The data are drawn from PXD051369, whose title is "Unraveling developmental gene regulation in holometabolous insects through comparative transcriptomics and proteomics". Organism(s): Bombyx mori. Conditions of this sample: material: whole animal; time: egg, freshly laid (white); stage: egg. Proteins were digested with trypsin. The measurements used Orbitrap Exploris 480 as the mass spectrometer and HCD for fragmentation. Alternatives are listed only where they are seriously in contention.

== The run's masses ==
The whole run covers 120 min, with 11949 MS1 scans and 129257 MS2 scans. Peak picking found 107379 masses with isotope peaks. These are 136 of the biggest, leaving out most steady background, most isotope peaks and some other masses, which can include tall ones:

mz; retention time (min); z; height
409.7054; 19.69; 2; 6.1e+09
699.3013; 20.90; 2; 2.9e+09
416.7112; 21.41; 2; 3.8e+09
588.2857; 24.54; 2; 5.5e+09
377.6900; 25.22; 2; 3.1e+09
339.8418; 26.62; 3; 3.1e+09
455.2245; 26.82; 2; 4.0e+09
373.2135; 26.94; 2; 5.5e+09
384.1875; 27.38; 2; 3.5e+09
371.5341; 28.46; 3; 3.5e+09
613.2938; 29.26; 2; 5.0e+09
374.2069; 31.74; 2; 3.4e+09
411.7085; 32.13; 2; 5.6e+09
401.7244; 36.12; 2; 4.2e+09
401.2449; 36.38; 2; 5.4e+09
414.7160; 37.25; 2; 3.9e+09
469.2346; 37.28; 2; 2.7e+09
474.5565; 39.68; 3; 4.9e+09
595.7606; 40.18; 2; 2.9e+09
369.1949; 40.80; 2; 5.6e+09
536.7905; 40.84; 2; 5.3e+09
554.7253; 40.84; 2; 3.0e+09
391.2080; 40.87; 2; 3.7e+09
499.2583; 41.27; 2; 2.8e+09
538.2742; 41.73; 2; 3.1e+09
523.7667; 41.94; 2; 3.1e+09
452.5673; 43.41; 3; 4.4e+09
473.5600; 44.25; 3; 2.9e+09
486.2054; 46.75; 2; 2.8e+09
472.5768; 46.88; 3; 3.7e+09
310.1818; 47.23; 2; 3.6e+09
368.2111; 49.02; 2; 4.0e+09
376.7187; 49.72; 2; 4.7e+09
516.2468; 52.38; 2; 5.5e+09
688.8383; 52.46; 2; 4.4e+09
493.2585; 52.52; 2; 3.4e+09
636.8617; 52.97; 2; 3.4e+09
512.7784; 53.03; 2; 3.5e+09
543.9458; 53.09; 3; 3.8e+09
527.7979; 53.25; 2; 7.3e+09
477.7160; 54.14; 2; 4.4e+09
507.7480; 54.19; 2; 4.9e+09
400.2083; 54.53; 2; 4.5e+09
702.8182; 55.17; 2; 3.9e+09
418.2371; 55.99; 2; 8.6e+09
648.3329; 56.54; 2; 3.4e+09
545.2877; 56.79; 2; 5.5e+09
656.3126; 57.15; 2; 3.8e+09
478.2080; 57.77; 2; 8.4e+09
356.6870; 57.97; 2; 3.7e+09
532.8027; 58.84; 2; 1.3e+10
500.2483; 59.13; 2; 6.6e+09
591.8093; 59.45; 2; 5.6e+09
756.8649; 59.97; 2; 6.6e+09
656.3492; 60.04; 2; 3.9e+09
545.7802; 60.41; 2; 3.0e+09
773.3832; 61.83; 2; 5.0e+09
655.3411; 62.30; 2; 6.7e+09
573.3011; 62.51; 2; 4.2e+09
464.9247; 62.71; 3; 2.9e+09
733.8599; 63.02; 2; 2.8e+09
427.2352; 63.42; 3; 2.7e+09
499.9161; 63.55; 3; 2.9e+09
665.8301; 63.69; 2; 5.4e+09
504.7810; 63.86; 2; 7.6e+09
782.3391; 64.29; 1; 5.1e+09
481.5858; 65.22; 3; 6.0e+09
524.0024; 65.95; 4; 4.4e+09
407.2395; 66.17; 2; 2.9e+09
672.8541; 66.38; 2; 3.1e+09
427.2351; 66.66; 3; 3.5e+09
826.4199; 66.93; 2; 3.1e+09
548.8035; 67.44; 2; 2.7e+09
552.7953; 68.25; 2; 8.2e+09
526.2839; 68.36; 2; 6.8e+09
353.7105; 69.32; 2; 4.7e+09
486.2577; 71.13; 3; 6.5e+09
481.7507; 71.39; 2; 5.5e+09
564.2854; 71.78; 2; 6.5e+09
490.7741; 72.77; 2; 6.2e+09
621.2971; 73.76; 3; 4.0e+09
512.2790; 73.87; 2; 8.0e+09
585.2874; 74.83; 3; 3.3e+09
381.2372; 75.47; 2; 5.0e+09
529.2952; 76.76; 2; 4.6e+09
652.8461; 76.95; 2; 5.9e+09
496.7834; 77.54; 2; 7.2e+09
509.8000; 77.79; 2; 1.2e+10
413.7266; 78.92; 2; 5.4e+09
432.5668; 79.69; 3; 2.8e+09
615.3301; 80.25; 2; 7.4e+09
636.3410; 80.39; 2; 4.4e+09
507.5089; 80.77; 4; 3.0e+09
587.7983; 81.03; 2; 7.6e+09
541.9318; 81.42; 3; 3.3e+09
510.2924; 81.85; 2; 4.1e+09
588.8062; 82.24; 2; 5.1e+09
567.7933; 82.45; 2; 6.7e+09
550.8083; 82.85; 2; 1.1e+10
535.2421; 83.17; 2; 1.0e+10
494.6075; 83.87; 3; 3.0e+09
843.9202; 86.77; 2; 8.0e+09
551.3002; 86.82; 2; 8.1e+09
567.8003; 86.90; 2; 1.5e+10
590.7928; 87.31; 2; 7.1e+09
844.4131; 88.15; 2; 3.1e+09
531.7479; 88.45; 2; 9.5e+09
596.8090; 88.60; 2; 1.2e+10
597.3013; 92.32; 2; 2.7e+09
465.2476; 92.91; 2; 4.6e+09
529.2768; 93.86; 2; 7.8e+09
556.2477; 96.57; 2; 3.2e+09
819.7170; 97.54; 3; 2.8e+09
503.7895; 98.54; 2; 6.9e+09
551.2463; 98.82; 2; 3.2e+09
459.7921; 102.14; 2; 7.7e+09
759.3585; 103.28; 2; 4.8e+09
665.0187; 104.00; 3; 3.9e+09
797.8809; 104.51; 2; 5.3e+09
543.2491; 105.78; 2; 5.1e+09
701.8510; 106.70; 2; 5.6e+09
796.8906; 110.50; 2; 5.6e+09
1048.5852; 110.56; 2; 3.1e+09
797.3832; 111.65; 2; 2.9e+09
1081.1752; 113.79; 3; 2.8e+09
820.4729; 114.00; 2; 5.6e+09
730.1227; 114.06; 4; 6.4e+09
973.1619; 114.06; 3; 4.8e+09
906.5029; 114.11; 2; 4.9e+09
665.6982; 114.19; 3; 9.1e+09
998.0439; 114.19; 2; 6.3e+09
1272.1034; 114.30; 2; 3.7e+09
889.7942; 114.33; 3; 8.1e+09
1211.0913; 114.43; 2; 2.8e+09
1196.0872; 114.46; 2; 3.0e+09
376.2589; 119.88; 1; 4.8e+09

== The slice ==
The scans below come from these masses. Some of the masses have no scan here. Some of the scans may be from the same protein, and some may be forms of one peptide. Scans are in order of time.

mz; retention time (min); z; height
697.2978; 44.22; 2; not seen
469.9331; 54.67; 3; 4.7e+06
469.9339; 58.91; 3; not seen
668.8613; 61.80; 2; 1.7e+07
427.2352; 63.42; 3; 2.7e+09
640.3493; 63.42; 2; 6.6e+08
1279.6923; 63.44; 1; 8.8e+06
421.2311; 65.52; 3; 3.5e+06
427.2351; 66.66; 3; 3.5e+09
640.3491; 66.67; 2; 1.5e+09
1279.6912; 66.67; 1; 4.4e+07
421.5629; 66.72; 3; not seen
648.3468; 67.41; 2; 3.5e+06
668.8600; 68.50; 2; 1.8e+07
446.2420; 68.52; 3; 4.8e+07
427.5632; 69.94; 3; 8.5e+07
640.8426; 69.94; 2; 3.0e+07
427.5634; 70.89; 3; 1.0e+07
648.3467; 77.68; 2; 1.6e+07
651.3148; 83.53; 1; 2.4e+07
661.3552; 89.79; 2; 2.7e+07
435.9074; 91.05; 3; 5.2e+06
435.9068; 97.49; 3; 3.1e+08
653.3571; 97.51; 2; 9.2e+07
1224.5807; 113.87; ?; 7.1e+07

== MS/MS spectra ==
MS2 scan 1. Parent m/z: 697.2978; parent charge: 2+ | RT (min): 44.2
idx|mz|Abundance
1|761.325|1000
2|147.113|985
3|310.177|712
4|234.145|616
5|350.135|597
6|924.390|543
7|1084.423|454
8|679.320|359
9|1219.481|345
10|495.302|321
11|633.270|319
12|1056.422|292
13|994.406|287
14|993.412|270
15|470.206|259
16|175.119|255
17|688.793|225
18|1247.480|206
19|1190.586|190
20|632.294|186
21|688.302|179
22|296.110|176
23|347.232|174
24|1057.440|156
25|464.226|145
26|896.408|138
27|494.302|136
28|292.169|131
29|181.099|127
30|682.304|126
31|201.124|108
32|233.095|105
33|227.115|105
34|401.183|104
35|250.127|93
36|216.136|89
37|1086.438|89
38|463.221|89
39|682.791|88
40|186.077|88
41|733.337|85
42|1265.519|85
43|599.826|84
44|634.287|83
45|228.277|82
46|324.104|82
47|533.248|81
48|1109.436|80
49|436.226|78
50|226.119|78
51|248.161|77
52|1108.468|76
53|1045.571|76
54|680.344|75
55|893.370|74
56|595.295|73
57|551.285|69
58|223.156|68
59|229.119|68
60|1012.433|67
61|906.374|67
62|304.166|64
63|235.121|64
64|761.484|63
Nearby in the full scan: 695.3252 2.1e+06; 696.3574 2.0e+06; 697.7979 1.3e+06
Interpreted peaks:
y1: 147.113
y2: 310.177
y3: 470.206
y4: 633.270
y6: 893.370
y7: 994.406
y8: 1109.436
b5: 632.294
b6: 761.325
b7: 924.390
b8: 1084.423
b9: 1247.480
y2-H2O: 292.169
y9-H2O: 1219.481
b7-H2O: 906.374
a8: 1056.422
precursor-H2O²⁺: 688.302
precursor-NH3²⁺: 688.793
internal TM: 233.095
internal YC(+57.02)-CO: 296.110
internal YC(+57.02): 324.104
Proposed peptide: RQN(+0.98)TMEYC(+57.02)YK (good)
From: Uncharacterized protein (A0A8R1WFA7)

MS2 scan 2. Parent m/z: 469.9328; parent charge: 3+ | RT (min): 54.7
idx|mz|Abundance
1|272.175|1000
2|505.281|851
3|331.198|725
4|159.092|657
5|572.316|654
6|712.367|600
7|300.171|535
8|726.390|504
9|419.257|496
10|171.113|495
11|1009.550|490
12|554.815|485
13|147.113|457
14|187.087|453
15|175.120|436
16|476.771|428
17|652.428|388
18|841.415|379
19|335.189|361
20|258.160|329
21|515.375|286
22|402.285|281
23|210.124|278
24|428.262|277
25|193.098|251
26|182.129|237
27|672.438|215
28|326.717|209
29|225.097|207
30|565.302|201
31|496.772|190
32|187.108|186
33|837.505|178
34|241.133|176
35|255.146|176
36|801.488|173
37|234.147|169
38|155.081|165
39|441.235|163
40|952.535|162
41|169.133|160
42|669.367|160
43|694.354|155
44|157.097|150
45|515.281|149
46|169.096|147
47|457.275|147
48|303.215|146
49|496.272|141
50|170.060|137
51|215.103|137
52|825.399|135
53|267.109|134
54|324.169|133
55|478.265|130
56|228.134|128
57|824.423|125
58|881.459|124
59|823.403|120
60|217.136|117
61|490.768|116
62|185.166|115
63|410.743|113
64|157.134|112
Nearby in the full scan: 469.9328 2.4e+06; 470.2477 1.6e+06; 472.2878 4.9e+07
Interpreted peaks:
y1: 147.113
y2: 303.215
y3: 402.285
y5: 652.428
y5²⁺: 326.717
y8: 952.535
y8²⁺: 476.771
y9: 1009.550
y9²⁺: 505.281
y10²⁺: 554.815
b2: 300.171
y7-H2O²⁺: 410.743
y9-H2O²⁺: 496.272
y9-NH3²⁺: 496.772
a2: 272.175
imm. W: 159.092
Proposed peptide: LWVGNGEHIVRK (firm)
From: Uncharacterized protein (A0A8R1WFA7)

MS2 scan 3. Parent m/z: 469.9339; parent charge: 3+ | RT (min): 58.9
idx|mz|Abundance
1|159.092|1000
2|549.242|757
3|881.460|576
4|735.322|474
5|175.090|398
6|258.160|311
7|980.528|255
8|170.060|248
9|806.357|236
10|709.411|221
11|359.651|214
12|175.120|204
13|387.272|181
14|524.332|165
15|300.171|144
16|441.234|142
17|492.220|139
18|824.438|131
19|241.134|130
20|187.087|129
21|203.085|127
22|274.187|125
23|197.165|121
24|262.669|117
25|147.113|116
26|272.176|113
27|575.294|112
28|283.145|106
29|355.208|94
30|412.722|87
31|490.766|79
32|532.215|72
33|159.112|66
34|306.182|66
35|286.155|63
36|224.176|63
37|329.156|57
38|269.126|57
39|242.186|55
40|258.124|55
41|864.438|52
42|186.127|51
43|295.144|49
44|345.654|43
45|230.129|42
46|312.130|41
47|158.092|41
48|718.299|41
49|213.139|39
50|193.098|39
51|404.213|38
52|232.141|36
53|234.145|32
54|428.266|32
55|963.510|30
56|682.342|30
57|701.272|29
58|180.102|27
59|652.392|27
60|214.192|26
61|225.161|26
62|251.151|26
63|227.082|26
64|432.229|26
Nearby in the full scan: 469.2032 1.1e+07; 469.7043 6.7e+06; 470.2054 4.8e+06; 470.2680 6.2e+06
Interpreted peaks:
y1: 175.120
y2: 274.187
y3: 387.272
y4: 524.332
y4²⁺: 262.669
y7: 824.438
y7²⁺: 412.722
y8: 881.460
y8²⁺: 441.234
y9: 980.528
y9²⁺: 490.766
b2: 242.186
b3: 428.266
y1-NH3: 158.092
y7-NH3²⁺: 404.213
y8-NH3: 864.438
y8-H2O²⁺: 432.229
y9-NH3: 963.510
y10-NH3²⁺: 575.294
b2-H2O: 224.176
b2-NH3: 225.161
a2: 214.192
internal HI: 251.151
internal WV-CO: 258.160
internal LW-CO: 272.176
internal WV: 286.155
internal LW: 300.171
imm. W: 159.092
Proposed peptide: KLWVGNGEHIVR (firm)
From: Uncharacterized protein (A0A8R1WFA7)

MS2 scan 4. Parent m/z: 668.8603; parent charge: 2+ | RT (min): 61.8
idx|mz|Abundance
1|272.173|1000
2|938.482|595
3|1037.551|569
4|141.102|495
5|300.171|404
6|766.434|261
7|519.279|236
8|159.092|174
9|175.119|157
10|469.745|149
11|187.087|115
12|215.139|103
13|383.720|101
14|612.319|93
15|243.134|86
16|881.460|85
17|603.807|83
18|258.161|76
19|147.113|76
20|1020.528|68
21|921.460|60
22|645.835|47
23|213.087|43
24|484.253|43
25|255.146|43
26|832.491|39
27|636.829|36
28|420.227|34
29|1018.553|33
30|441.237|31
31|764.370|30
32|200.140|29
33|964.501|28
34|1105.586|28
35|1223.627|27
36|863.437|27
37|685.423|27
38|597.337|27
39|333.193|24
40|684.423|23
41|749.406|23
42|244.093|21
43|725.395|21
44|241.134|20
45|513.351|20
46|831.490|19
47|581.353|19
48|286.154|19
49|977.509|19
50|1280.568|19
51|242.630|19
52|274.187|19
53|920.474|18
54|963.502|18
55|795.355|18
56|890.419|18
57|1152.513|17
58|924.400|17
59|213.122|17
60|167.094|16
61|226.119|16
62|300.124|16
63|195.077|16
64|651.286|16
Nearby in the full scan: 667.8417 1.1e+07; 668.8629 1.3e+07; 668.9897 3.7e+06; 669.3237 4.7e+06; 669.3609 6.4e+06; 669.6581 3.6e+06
Relative to scan 2, the neutral mass is about 71.07 Da lighter. Recurring here: that scan's b2. Shifted by that mass, divided by the ion's charge: that scan's y5 to 581.353 (y4 here), y8 to 881.460 (y7 here), y8²⁺ to 441.237 (y7²⁺ here), y9 to 938.482 (y8 here), y9²⁺ to 469.745 (y8²⁺ here).
Interpreted peaks:
y1: 175.119
y2: 274.187
y4: 581.353
y7: 881.460
y7²⁺: 441.237
y8: 938.482
y8²⁺: 469.745
y9: 1037.551
y9²⁺: 519.279
y10: 1223.627
y10²⁺: 612.319
b2: 300.171
y6-H2O: 749.406
y8-H2O: 920.474
y8-NH3: 921.460
y9-NH3: 1020.528
y10-NH3²⁺: 603.807
a2: 272.173
internal WV-CO: 258.161
internal WV: 286.154
imm. W: 159.092
Proposed peptide: LWVGNGEH(+57.02)IVR (fair)
From: Uncharacterized protein (A0A8R1WFA7), if the peptide is right

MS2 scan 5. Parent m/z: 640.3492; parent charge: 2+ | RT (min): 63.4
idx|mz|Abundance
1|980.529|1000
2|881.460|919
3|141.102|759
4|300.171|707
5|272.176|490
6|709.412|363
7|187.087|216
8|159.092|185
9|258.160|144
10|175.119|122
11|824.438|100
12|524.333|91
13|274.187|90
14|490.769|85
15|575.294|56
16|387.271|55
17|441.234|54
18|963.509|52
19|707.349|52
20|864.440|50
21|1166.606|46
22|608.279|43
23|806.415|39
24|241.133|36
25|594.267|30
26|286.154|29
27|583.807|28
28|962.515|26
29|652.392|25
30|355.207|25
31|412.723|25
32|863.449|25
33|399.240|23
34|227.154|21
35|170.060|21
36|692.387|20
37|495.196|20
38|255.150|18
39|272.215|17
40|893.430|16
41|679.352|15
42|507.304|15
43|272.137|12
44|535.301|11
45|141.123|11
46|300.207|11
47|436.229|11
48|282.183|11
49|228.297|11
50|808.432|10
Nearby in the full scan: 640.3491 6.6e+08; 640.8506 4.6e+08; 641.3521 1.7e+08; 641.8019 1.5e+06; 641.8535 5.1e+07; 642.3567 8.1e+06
Compared with scan 2, the neutral mass is about 128.09 Da lighter. Shared peaks include that scan's b2. Moved by the same mass, divided by the ion's charge: that scan's y2 to 175.119 (y1 here), y3 to 274.187 (y2 here), y5 to 524.333 (y4 here), y8 to 824.438 (y7 here), y8²⁺ to 412.723 (y7²⁺ here).
Interpreted peaks:
y1: 175.119
y2: 274.187
y3: 387.271
y4: 524.333
y7: 824.438
y7²⁺: 412.723
y8: 881.460
y8²⁺: 441.234
y9: 980.529
y9²⁺: 490.769
y10: 1166.606
y10²⁺: 583.807
b2: 300.171
b3: 399.240
b8: 893.430
y4-NH3: 507.304
y6-H2O: 692.387
y8-H2O: 863.449
y8-NH3: 864.440
y9-H2O: 962.515
y9-NH3: 963.509
y10-NH3²⁺: 575.294
a2: 272.176
internal WV-CO: 258.160
internal WV: 286.154
imm. W: 159.092
Proposed peptide: LWVGNGEHIVR (firm)
From: Uncharacterized protein (A0A8R1WFA7)

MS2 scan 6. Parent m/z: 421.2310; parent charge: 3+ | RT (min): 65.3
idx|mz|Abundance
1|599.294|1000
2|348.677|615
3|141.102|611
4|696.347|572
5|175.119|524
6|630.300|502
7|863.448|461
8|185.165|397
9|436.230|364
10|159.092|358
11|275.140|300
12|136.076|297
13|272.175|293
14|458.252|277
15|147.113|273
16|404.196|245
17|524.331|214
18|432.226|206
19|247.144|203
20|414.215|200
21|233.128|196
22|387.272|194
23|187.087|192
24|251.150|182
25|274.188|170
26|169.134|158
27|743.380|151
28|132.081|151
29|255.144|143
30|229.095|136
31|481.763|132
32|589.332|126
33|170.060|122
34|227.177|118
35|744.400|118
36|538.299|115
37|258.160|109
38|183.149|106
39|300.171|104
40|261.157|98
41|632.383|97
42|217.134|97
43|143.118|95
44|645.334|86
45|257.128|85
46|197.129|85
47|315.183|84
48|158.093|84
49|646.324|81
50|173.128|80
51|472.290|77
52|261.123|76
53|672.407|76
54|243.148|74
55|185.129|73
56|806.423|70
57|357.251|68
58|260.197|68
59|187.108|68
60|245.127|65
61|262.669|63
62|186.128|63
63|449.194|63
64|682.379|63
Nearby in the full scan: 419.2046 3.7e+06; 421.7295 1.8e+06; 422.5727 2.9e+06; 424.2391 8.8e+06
Relative to scan 5, the neutral mass is about 18.01 Da lighter. Recurring here: scan 5's b2, y1, y2, y3 and y4. Moved by the same mass, divided by the ion's charge: scan 5's y7 to 806.423, y8 to 863.448, y8²⁺ to 432.226, y9²⁺ to 481.763.
Interpreted peaks:
y1: 175.119
y2: 274.188
y3: 387.272
y4: 524.331
y4²⁺: 262.669
y7: 806.423
y8: 863.448
y8²⁺: 432.226
y9²⁺: 481.763
b2: 300.171
y1-NH3: 158.093
a2: 272.175
internal GNG: 229.095
imm. W: 159.092
Proposed peptide: LWVGNGE(-18.01)HIVR (good)
From: Uncharacterized protein (A0A8R1WFA7)

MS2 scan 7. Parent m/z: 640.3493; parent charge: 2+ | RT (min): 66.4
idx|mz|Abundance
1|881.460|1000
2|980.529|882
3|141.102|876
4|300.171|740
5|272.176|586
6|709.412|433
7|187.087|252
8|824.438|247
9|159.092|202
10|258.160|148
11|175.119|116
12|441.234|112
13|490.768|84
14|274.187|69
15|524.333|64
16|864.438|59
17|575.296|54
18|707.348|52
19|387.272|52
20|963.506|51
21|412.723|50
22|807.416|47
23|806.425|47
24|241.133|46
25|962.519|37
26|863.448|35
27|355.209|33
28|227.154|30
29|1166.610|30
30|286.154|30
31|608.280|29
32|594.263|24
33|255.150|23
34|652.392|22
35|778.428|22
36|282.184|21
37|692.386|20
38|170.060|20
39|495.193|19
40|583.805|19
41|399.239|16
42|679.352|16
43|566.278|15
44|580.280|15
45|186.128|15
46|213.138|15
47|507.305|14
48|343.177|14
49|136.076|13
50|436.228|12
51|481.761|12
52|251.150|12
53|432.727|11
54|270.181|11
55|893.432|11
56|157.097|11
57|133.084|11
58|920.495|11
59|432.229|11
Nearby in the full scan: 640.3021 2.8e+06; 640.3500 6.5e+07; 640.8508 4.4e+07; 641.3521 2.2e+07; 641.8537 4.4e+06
Same precursor as scan 5, but 3 min later. The peaks in common include that scan's y7, y7²⁺, y8, y8²⁺, y9, y9²⁺, y10 and y10²⁺.
Interpreted peaks:
y1: 175.119
y2: 274.187
y3: 387.272
y4: 524.333
y7: 824.438
y7²⁺: 412.723
y8: 881.460
y8²⁺: 441.234
y9: 980.529
y9²⁺: 490.768
y10: 1166.610
y10²⁺: 583.805
b2: 300.171
b3: 399.239
b8: 893.432
y4-NH3: 507.305
y6-H2O: 692.386
y7-H2O: 806.425
y7-NH3: 807.416
y8-H2O: 863.448
y8-NH3: 864.438
y8-H2O²⁺: 432.229
y9-H2O: 962.519
y9-NH3: 963.506
y9-H2O²⁺: 481.761
y10-NH3²⁺: 575.296
a2: 272.176
internal VG: 157.097
internal HI: 251.150
internal WV-CO: 258.160
internal WV: 286.154
internal WVG: 343.177
imm. W: 159.092
y8-H2O²⁺ 13C: 432.727
Proposed peptide: LWVGNGEHIVR (firm)
From: Uncharacterized protein (A0A8R1WFA7)

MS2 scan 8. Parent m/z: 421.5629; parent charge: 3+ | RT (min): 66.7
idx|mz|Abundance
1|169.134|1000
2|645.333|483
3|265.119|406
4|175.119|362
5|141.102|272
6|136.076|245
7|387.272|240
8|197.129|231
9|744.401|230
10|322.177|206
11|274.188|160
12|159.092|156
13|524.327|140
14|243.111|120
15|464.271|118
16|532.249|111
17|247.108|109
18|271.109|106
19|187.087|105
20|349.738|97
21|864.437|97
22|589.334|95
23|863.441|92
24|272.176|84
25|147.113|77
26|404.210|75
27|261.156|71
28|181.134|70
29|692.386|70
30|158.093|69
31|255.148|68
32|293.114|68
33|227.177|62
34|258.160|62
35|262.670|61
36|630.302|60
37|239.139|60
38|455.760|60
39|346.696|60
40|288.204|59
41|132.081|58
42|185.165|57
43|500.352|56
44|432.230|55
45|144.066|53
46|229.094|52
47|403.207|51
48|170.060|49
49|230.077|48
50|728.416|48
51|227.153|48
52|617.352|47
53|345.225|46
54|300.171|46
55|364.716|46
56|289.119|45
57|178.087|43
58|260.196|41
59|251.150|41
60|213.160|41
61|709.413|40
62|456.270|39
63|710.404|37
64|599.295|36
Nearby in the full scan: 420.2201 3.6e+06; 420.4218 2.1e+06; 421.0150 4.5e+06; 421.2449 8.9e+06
Interpreted peaks:
y1: 175.119
y2: 274.188
y3: 387.272
y4: 524.327
y4²⁺: 262.670
y7²⁺: 404.210
y8: 864.437
b2: 300.171
y1-NH3: 158.093
y6-H2O: 692.386
y6-H2O²⁺: 346.696
a2: 272.176
imm. W: 159.092
Proposed peptide: LWVGN(-17.03)GEHIVR (tentative)
From: Uncharacterized protein (A0A8R1WFA7), if the peptide is right

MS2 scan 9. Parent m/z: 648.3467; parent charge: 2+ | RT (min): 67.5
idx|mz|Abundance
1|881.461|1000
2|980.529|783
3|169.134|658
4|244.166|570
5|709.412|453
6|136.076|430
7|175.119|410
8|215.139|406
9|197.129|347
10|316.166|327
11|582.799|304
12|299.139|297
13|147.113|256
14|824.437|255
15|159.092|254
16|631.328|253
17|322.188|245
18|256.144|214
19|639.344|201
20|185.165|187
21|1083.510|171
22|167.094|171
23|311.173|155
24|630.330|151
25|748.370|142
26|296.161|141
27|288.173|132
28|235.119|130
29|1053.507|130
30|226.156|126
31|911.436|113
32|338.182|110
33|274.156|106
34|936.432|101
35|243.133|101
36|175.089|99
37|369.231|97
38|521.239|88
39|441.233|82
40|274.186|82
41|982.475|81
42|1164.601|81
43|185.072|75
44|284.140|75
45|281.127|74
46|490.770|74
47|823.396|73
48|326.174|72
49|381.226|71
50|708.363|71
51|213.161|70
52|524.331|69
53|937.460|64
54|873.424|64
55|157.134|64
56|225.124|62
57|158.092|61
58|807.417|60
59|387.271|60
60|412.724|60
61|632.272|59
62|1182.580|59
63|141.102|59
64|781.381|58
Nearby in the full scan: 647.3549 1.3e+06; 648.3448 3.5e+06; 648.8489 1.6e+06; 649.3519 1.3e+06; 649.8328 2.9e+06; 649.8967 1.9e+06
Compared with scan 7, the neutral mass is about 15.99 Da heavier. Recurring here: that scan's y3, y4, y7, y7²⁺, y8, y8²⁺, y9 and y9²⁺. Shifted by that mass: that scan's b2 to 316.166.
Interpreted peaks:
y1: 175.119
y2: 274.186
y3: 387.271
y4: 524.331
y7: 824.437
y7²⁺: 412.724
y8: 881.461
y8²⁺: 441.233
y9: 980.529
y9²⁺: 490.770
b2: 316.166
y1-NH3: 158.092
y7-NH3: 807.417
y10-H2O: 1164.601
y10-H2O²⁺: 582.799
a2: 288.173
precursor-H2O²⁺: 639.344
imm. W: 159.092
Proposed peptide: LW(+15.99)VGNGEHIVR (fair)
From: Uncharacterized protein (A0A8R1WFA7), if the peptide is right

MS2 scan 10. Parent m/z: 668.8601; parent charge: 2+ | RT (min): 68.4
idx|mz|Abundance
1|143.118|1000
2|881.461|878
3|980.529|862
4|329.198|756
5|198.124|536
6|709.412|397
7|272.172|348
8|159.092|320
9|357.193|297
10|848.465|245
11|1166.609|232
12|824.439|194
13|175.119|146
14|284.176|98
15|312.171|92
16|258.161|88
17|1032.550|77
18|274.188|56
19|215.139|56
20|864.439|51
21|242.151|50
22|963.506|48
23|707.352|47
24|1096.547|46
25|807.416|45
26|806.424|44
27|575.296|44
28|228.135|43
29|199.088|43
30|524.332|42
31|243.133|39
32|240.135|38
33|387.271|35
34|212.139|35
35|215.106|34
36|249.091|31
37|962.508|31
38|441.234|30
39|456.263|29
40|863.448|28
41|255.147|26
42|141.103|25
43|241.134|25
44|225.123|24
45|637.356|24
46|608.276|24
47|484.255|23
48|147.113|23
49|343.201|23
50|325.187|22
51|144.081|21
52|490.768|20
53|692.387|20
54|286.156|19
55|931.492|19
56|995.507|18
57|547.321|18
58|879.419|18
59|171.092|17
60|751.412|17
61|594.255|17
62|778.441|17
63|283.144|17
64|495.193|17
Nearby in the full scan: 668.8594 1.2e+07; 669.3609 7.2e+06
Compared with scan 7, the neutral mass is about 57.02 Da heavier. Shared peaks include that scan's y3, y4, y7, y8, y8²⁺, y9, y9²⁺ and y10. Moved by the same mass: that scan's b2 to 357.193, b3 to 456.263.
Interpreted peaks:
y1: 175.119
y2: 274.188
y3: 387.271
y4: 524.332
y7: 824.439
y8: 881.461
y8²⁺: 441.234
y9: 980.529
y9²⁺: 490.768
y10: 1166.609
b2: 357.193
b3: 456.263
y6-H2O: 692.387
y7-H2O: 806.424
y7-NH3: 807.416
y8-H2O: 863.448
y8-NH3: 864.439
y9-NH3: 963.506
y10-NH3²⁺: 575.296
a1: 143.118
a2: 329.198
internal WV-CO: 258.161
internal WV: 286.156
imm. W: 159.092
Proposed peptide: (+57.02)-LWVGNGEHIVR (good)
From: Uncharacterized protein (A0A8R1WFA7)

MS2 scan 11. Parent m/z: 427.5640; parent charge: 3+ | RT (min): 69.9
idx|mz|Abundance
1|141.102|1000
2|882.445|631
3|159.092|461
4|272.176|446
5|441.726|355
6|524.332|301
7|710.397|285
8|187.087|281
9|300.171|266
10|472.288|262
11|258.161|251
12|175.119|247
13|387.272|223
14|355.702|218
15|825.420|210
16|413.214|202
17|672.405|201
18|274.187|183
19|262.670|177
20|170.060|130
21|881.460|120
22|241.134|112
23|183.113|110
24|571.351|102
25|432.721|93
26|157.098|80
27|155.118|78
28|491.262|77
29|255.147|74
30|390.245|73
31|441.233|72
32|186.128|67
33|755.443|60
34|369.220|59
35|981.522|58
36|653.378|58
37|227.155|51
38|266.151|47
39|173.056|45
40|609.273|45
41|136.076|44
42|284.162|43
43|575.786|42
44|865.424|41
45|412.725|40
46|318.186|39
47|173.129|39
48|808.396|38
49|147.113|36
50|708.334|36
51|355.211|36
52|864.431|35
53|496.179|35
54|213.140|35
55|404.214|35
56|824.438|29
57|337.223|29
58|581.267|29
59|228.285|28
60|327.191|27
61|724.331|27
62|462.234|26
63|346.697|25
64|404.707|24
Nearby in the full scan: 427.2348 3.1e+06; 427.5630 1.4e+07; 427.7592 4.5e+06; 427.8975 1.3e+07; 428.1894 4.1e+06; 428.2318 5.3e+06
Compared with scan 7, the neutral mass is about 0.99 Da heavier. Shared peaks include scan 7's b2, y1, y2, y3 and y4. Shifted by that mass, divided by the ion's charge: that scan's y7 to 825.420, y7²⁺ to 413.214, y8 to 882.445, y8²⁺ to 441.726, y9 to 981.522.
Interpreted peaks:
y1: 175.119
y2: 274.187
y3: 387.272
y4: 524.332
y4²⁺: 262.670
y5: 653.378
y5²⁺: 327.191
y6: 710.397
y6²⁺: 355.702
y7: 825.420
y7²⁺: 413.214
y8: 882.445
y8²⁺: 441.726
y9: 981.522
y9²⁺: 491.262
b2: 300.171
y5-H2O²⁺: 318.186
y6-H2O²⁺: 346.697
y7-NH3: 808.396
y7-H2O²⁺: 404.214
y8-H2O: 864.431
y8-NH3: 865.424
y8-H2O²⁺: 432.721
y10-NH3²⁺: 575.786
a2: 272.176
internal VG: 157.098
internal GN(+0.98): 173.056
imm. W: 159.092
Proposed peptide: LWVGN(+0.98)GEHIVR (firm)
From: Uncharacterized protein (A0A8R1WFA7)

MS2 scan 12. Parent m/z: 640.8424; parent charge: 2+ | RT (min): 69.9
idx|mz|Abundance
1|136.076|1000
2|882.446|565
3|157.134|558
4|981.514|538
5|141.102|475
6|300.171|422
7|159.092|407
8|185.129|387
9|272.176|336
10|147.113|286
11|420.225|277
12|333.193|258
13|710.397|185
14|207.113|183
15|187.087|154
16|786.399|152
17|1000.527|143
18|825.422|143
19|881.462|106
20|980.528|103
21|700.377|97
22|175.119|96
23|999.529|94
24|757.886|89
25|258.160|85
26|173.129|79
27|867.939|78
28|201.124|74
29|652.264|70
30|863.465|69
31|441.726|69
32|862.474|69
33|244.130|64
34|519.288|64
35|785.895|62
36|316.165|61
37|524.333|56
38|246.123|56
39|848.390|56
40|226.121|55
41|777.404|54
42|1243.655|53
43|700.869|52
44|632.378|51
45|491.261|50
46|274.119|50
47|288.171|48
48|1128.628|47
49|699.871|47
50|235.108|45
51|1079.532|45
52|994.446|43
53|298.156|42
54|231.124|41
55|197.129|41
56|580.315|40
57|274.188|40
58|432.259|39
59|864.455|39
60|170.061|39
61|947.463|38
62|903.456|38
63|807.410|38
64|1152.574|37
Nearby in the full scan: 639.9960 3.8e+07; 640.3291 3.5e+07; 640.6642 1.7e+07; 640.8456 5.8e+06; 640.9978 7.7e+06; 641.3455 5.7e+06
The same neutral mass as scan 11, at another charge and at about the same time. Recurring here: scan 11's y2, y4, y6, y7, y8, y8²⁺, y9 and y9²⁺.
Interpreted peaks:
y1: 175.119
y2: 274.188
y4: 524.333
y6: 710.397
y7: 825.422
y8: 882.446
y8²⁺: 441.726
y9: 981.514
y9²⁺: 491.261
b2: 300.171
y7-H2O: 807.410
a2: 272.176
imm. W: 159.092
Proposed peptide: LWVGN(+0.98)GEHIVR (firm)
From: Uncharacterized protein (A0A8R1WFA7)

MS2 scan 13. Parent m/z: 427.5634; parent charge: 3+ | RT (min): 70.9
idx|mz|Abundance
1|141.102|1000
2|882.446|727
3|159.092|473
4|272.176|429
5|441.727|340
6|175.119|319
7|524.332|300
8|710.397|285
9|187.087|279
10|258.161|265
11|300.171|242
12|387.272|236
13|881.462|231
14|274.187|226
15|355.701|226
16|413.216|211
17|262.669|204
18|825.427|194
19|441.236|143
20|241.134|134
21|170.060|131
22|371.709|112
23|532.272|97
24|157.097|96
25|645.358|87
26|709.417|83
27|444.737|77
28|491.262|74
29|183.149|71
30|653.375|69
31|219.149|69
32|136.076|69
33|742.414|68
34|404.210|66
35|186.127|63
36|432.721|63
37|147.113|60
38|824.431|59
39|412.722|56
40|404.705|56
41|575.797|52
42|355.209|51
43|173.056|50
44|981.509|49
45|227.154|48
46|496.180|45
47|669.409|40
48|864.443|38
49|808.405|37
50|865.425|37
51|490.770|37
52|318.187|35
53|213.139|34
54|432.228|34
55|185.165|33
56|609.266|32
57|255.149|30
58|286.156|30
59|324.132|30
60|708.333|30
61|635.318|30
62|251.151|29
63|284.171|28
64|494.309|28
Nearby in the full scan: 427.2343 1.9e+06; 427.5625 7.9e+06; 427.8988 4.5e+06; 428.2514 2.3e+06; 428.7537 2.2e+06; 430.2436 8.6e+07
Same precursor as scan 11. Shared peaks include scan 11's y6, y6²⁺, y7, y7²⁺, y8, y8²⁺, y9 and y9²⁺.
Interpreted peaks:
y1: 175.119
y2: 274.187
y3: 387.272
y4: 524.332
y4²⁺: 262.669
y5: 653.375
y6: 710.397
y6²⁺: 355.701
y7: 825.427
y7²⁺: 413.216
y8: 882.446
y8²⁺: 441.727
y9: 981.509
y9²⁺: 491.262
b2: 300.171
y5-H2O²⁺: 318.187
y7-NH3: 808.405
y7-H2O²⁺: 404.210
y7-NH3²⁺: 404.705
y8-H2O: 864.443
y8-NH3: 865.425
y8-H2O²⁺: 432.721
a2: 272.176
internal VG: 157.097
internal GN(+0.98): 173.056
internal HI: 251.151
internal WV-CO: 258.161
internal WV: 286.156
internal GEH: 324.132
imm. W: 159.092
Proposed peptide: LWVGN(+0.98)GEHIVR (firm)
From: Uncharacterized protein (A0A8R1WFA7)

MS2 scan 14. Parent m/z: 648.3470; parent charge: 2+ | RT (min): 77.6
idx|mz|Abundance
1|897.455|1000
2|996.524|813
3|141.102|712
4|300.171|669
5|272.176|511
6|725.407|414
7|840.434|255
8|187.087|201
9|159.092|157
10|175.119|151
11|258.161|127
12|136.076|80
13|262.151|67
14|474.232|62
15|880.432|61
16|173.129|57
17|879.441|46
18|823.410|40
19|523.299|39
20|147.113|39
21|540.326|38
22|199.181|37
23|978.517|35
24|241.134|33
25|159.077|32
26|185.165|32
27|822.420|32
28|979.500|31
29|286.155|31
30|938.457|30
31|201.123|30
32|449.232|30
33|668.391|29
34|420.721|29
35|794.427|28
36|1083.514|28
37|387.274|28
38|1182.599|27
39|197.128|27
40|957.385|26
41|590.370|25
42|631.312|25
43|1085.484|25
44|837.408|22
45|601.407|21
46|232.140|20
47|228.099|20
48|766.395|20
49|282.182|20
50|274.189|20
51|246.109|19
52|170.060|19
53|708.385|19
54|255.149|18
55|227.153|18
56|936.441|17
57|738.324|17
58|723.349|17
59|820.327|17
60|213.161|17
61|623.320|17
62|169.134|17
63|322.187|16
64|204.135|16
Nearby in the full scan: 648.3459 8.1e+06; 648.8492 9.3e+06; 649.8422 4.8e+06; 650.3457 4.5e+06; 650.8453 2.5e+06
Compared with scan 7, this peptide measures about 16.00 Da heavier. Shared peaks include scan 7's b2, y1, y2 and y3. Moved by the same mass, divided by the ion's charge: scan 7's y4 to 540.326, y7 to 840.434, y7²⁺ to 420.721, y8 to 897.455, y8²⁺ to 449.232.
Interpreted peaks:
y1: 175.119
y2: 274.189
y3: 387.274
y4: 540.326
y7: 840.434
y7²⁺: 420.721
y8: 897.455
y8²⁺: 449.232
y9: 996.524
y10: 1182.599
b2: 300.171
y4-NH3: 523.299
y6-H2O: 708.385
y7-H2O: 822.420
y7-NH3: 823.410
y8-H2O: 879.441
y8-NH3: 880.432
y9-H2O: 978.517
y9-NH3: 979.500
a2: 272.176
internal IV-CO: 185.165
internal IV: 213.161
internal WV-CO: 258.161
internal WV: 286.155
imm. W: 159.092
Proposed peptide: LWVGNGEH(+15.99)IVR (good)
From: Uncharacterized protein (A0A8R1WFA7)

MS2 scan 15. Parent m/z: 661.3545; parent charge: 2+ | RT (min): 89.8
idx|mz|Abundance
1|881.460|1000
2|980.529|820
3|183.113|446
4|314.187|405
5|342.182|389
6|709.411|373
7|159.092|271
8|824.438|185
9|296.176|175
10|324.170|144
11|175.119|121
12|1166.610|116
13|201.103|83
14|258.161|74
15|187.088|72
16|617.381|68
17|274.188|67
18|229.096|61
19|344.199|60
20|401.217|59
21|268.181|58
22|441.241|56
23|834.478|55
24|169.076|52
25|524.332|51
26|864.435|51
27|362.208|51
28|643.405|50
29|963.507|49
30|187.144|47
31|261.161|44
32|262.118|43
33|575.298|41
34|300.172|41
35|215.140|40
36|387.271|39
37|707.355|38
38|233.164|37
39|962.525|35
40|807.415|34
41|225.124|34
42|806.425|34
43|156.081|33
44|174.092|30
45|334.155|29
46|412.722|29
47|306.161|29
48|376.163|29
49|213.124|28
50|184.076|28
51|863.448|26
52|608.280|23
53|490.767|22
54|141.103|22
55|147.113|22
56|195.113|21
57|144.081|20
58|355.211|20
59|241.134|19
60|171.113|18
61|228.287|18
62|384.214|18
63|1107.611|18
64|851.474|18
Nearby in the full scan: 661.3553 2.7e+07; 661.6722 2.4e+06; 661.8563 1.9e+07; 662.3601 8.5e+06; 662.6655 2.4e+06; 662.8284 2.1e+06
Against scan 10, the neutral mass is about 15.01 Da lighter. Recurring here: that scan's y2, y3, y4, y7, y8, y9, y9²⁺ and y10. Moved by the same mass: scan 10's b2 to 342.182.
Interpreted peaks:
y1: 175.119
y2: 274.188
y3: 387.271
y4: 524.332
y7: 824.438
y7²⁺: 412.722
y8: 881.460
y9: 980.529
y9²⁺: 490.767
y10: 1166.610
b2: 342.182
y7-H2O: 806.425
y7-NH3: 807.415
y8-H2O: 863.448
y8-NH3: 864.435
y9-H2O: 962.525
y9-NH3: 963.507
y10-NH3²⁺: 575.298
b2-H2O: 324.170
a2: 314.187
imm. W: 159.092
Proposed peptide: (+42.01)-LWVGNGEHIVR (fair)
From: Uncharacterized protein (A0A8R1WFA7), if the peptide is right

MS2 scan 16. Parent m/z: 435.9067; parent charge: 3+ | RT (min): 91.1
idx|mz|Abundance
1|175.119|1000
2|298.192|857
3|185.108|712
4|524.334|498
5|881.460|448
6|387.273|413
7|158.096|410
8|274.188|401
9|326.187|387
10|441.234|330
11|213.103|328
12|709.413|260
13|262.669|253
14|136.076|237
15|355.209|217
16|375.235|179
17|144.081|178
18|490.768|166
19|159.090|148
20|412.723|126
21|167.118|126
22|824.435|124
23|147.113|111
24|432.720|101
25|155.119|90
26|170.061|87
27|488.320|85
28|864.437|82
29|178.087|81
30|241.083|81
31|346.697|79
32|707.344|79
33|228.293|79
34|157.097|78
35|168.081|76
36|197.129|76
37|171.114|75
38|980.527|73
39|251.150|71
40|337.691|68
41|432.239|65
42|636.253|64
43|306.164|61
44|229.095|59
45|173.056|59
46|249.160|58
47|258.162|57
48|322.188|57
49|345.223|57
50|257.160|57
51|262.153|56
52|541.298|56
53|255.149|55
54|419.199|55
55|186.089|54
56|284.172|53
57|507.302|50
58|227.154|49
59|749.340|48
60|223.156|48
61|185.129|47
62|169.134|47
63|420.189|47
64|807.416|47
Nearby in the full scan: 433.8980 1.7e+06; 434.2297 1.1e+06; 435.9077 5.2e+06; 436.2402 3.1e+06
Compared with scan 7, the neutral mass is about 26.01 Da heavier. The peaks in common include scan 7's y3, y4, y7, y7²⁺, y8, y8²⁺, y9 and y9²⁺. Shifted by that mass: that scan's b2 to 326.187.
Interpreted peaks:
y1: 175.119
y2: 274.188
y3: 387.273
y4: 524.334
y4²⁺: 262.669
y7: 824.435
y7²⁺: 412.723
y8: 881.460
y8²⁺: 441.234
y9: 980.527
y9²⁺: 490.768
b2: 326.187
y2-NH3: 257.160
y4-NH3: 507.302
y6-H2O²⁺: 346.697
y7-NH3: 807.416
y8-NH3: 864.437
y8-NH3²⁺: 432.720
a2: 298.192
internal VG: 157.097
internal HI-CO: 223.156
internal GNG: 229.095
internal HI: 251.150
imm. W: 159.090
Proposed peptide: (+26.02)-LWVGNGEHIVR (good)
From: Uncharacterized protein (A0A8R1WFA7)

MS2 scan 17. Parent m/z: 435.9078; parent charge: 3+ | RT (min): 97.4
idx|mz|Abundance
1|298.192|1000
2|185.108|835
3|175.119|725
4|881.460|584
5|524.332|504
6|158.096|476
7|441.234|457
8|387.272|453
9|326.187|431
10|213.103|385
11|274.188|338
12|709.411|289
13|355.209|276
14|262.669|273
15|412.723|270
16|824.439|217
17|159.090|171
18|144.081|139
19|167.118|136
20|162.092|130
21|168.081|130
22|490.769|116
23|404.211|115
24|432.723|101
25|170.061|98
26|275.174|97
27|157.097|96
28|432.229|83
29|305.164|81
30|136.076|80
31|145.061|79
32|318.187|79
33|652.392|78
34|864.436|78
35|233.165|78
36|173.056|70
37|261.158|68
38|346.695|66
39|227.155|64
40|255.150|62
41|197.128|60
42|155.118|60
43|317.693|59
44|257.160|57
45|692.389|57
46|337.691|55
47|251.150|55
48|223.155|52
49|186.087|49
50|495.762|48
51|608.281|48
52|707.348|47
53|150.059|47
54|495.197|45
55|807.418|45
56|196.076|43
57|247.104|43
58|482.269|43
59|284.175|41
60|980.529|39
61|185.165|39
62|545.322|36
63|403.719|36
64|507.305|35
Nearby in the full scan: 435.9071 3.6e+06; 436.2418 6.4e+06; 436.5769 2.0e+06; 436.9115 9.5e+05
The same precursor as scan 16, but 6 min later. Recurring here: scan 16's y4, y4²⁺, y7, y7²⁺, y8, y8²⁺, y9 and y9²⁺.
Interpreted peaks:
y1: 175.119
y2: 274.188
y3: 387.272
y4: 524.332
y4²⁺: 262.669
y7: 824.439
y7²⁺: 412.723
y8: 881.460
y8²⁺: 441.234
y9: 980.529
y9²⁺: 490.769
b2: 326.187
y2-NH3: 257.160
y4-NH3: 507.305
y5-H2O²⁺: 318.187
y6-H2O: 692.389
y6-H2O²⁺: 346.695
y7-NH3: 807.418
y7-H2O²⁺: 403.719
y7-NH3²⁺: 404.211
y8-NH3: 864.436
y8-H2O²⁺: 432.229
y8-NH3²⁺: 432.723
a2: 298.192
internal VG: 157.097
internal HI-CO: 223.155
internal HI: 251.150
imm. W: 159.090
Proposed peptide: (+26.02)-LWVGNGEHIVR (good)
From: Uncharacterized protein (A0A8R1WFA7)

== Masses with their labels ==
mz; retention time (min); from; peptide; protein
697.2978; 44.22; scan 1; RQN(+0.98)TMEYC(+57.02)YK; Uncharacterized protein (A0A8R1WFA7)
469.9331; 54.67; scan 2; LWVGNGEHIVRK; Uncharacterized protein (A0A8R1WFA7)
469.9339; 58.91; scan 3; KLWVGNGEHIVR; Uncharacterized protein (A0A8R1WFA7)
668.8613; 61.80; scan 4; LWVGNGEH(+57.02)IVR (uncertain); Uncharacterized protein (A0A8R1WFA7), if the peptide is right
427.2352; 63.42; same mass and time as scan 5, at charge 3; LWVGNGEHIVR; Uncharacterized protein (A0A8R1WFA7)
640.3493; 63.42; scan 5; LWVGNGEHIVR; Uncharacterized protein (A0A8R1WFA7)
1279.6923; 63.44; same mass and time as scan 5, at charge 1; LWVGNGEHIVR; Uncharacterized protein (A0A8R1WFA7)
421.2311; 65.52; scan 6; LWVGNGE(-18.01)HIVR; Uncharacterized protein (A0A8R1WFA7)
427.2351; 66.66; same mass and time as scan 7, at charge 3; LWVGNGEHIVR; Uncharacterized protein (A0A8R1WFA7)
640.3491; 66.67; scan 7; LWVGNGEHIVR; Uncharacterized protein (A0A8R1WFA7)
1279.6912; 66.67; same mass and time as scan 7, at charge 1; LWVGNGEHIVR; Uncharacterized protein (A0A8R1WFA7)
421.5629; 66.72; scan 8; LWVGN(-17.03)GEHIVR (only a guess); Uncharacterized protein (A0A8R1WFA7), if the peptide is right
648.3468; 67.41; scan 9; LW(+15.99)VGNGEHIVR (uncertain); Uncharacterized protein (A0A8R1WFA7), if the peptide is right
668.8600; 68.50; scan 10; (+57.02)-LWVGNGEHIVR; Uncharacterized protein (A0A8R1WFA7)
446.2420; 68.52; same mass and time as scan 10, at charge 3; (+57.02)-LWVGNGEHIVR; Uncharacterized protein (A0A8R1WFA7)
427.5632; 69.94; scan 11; LWVGN(+0.98)GEHIVR; Uncharacterized protein (A0A8R1WFA7)
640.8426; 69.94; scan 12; LWVGN(+0.98)GEHIVR; Uncharacterized protein (A0A8R1WFA7)
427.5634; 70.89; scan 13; LWVGN(+0.98)GEHIVR; Uncharacterized protein (A0A8R1WFA7)
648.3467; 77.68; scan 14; LWVGNGEH(+15.99)IVR; Uncharacterized protein (A0A8R1WFA7)
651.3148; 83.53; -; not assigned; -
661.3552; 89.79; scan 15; (+42.01)-LWVGNGEHIVR (uncertain); Uncharacterized protein (A0A8R1WFA7), if the peptide is right
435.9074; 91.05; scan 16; (+26.02)-LWVGNGEHIVR; Uncharacterized protein (A0A8R1WFA7)
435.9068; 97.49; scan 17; (+26.02)-LWVGNGEHIVR; Uncharacterized protein (A0A8R1WFA7)
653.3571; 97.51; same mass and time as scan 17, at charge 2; (+26.02)-LWVGNGEHIVR; Uncharacterized protein (A0A8R1WFA7)
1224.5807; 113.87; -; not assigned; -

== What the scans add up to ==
- Scans 1, 2, 3, 5, 6, 7, 10, 11, 12, 13, 14, 16 and 17: 4 peptides of Uncharacterized protein (A0A8R1WFA7). These scans cover residues 74-95 of its 264 residues. Scans 4, 8, 9 and 15 may belong here too.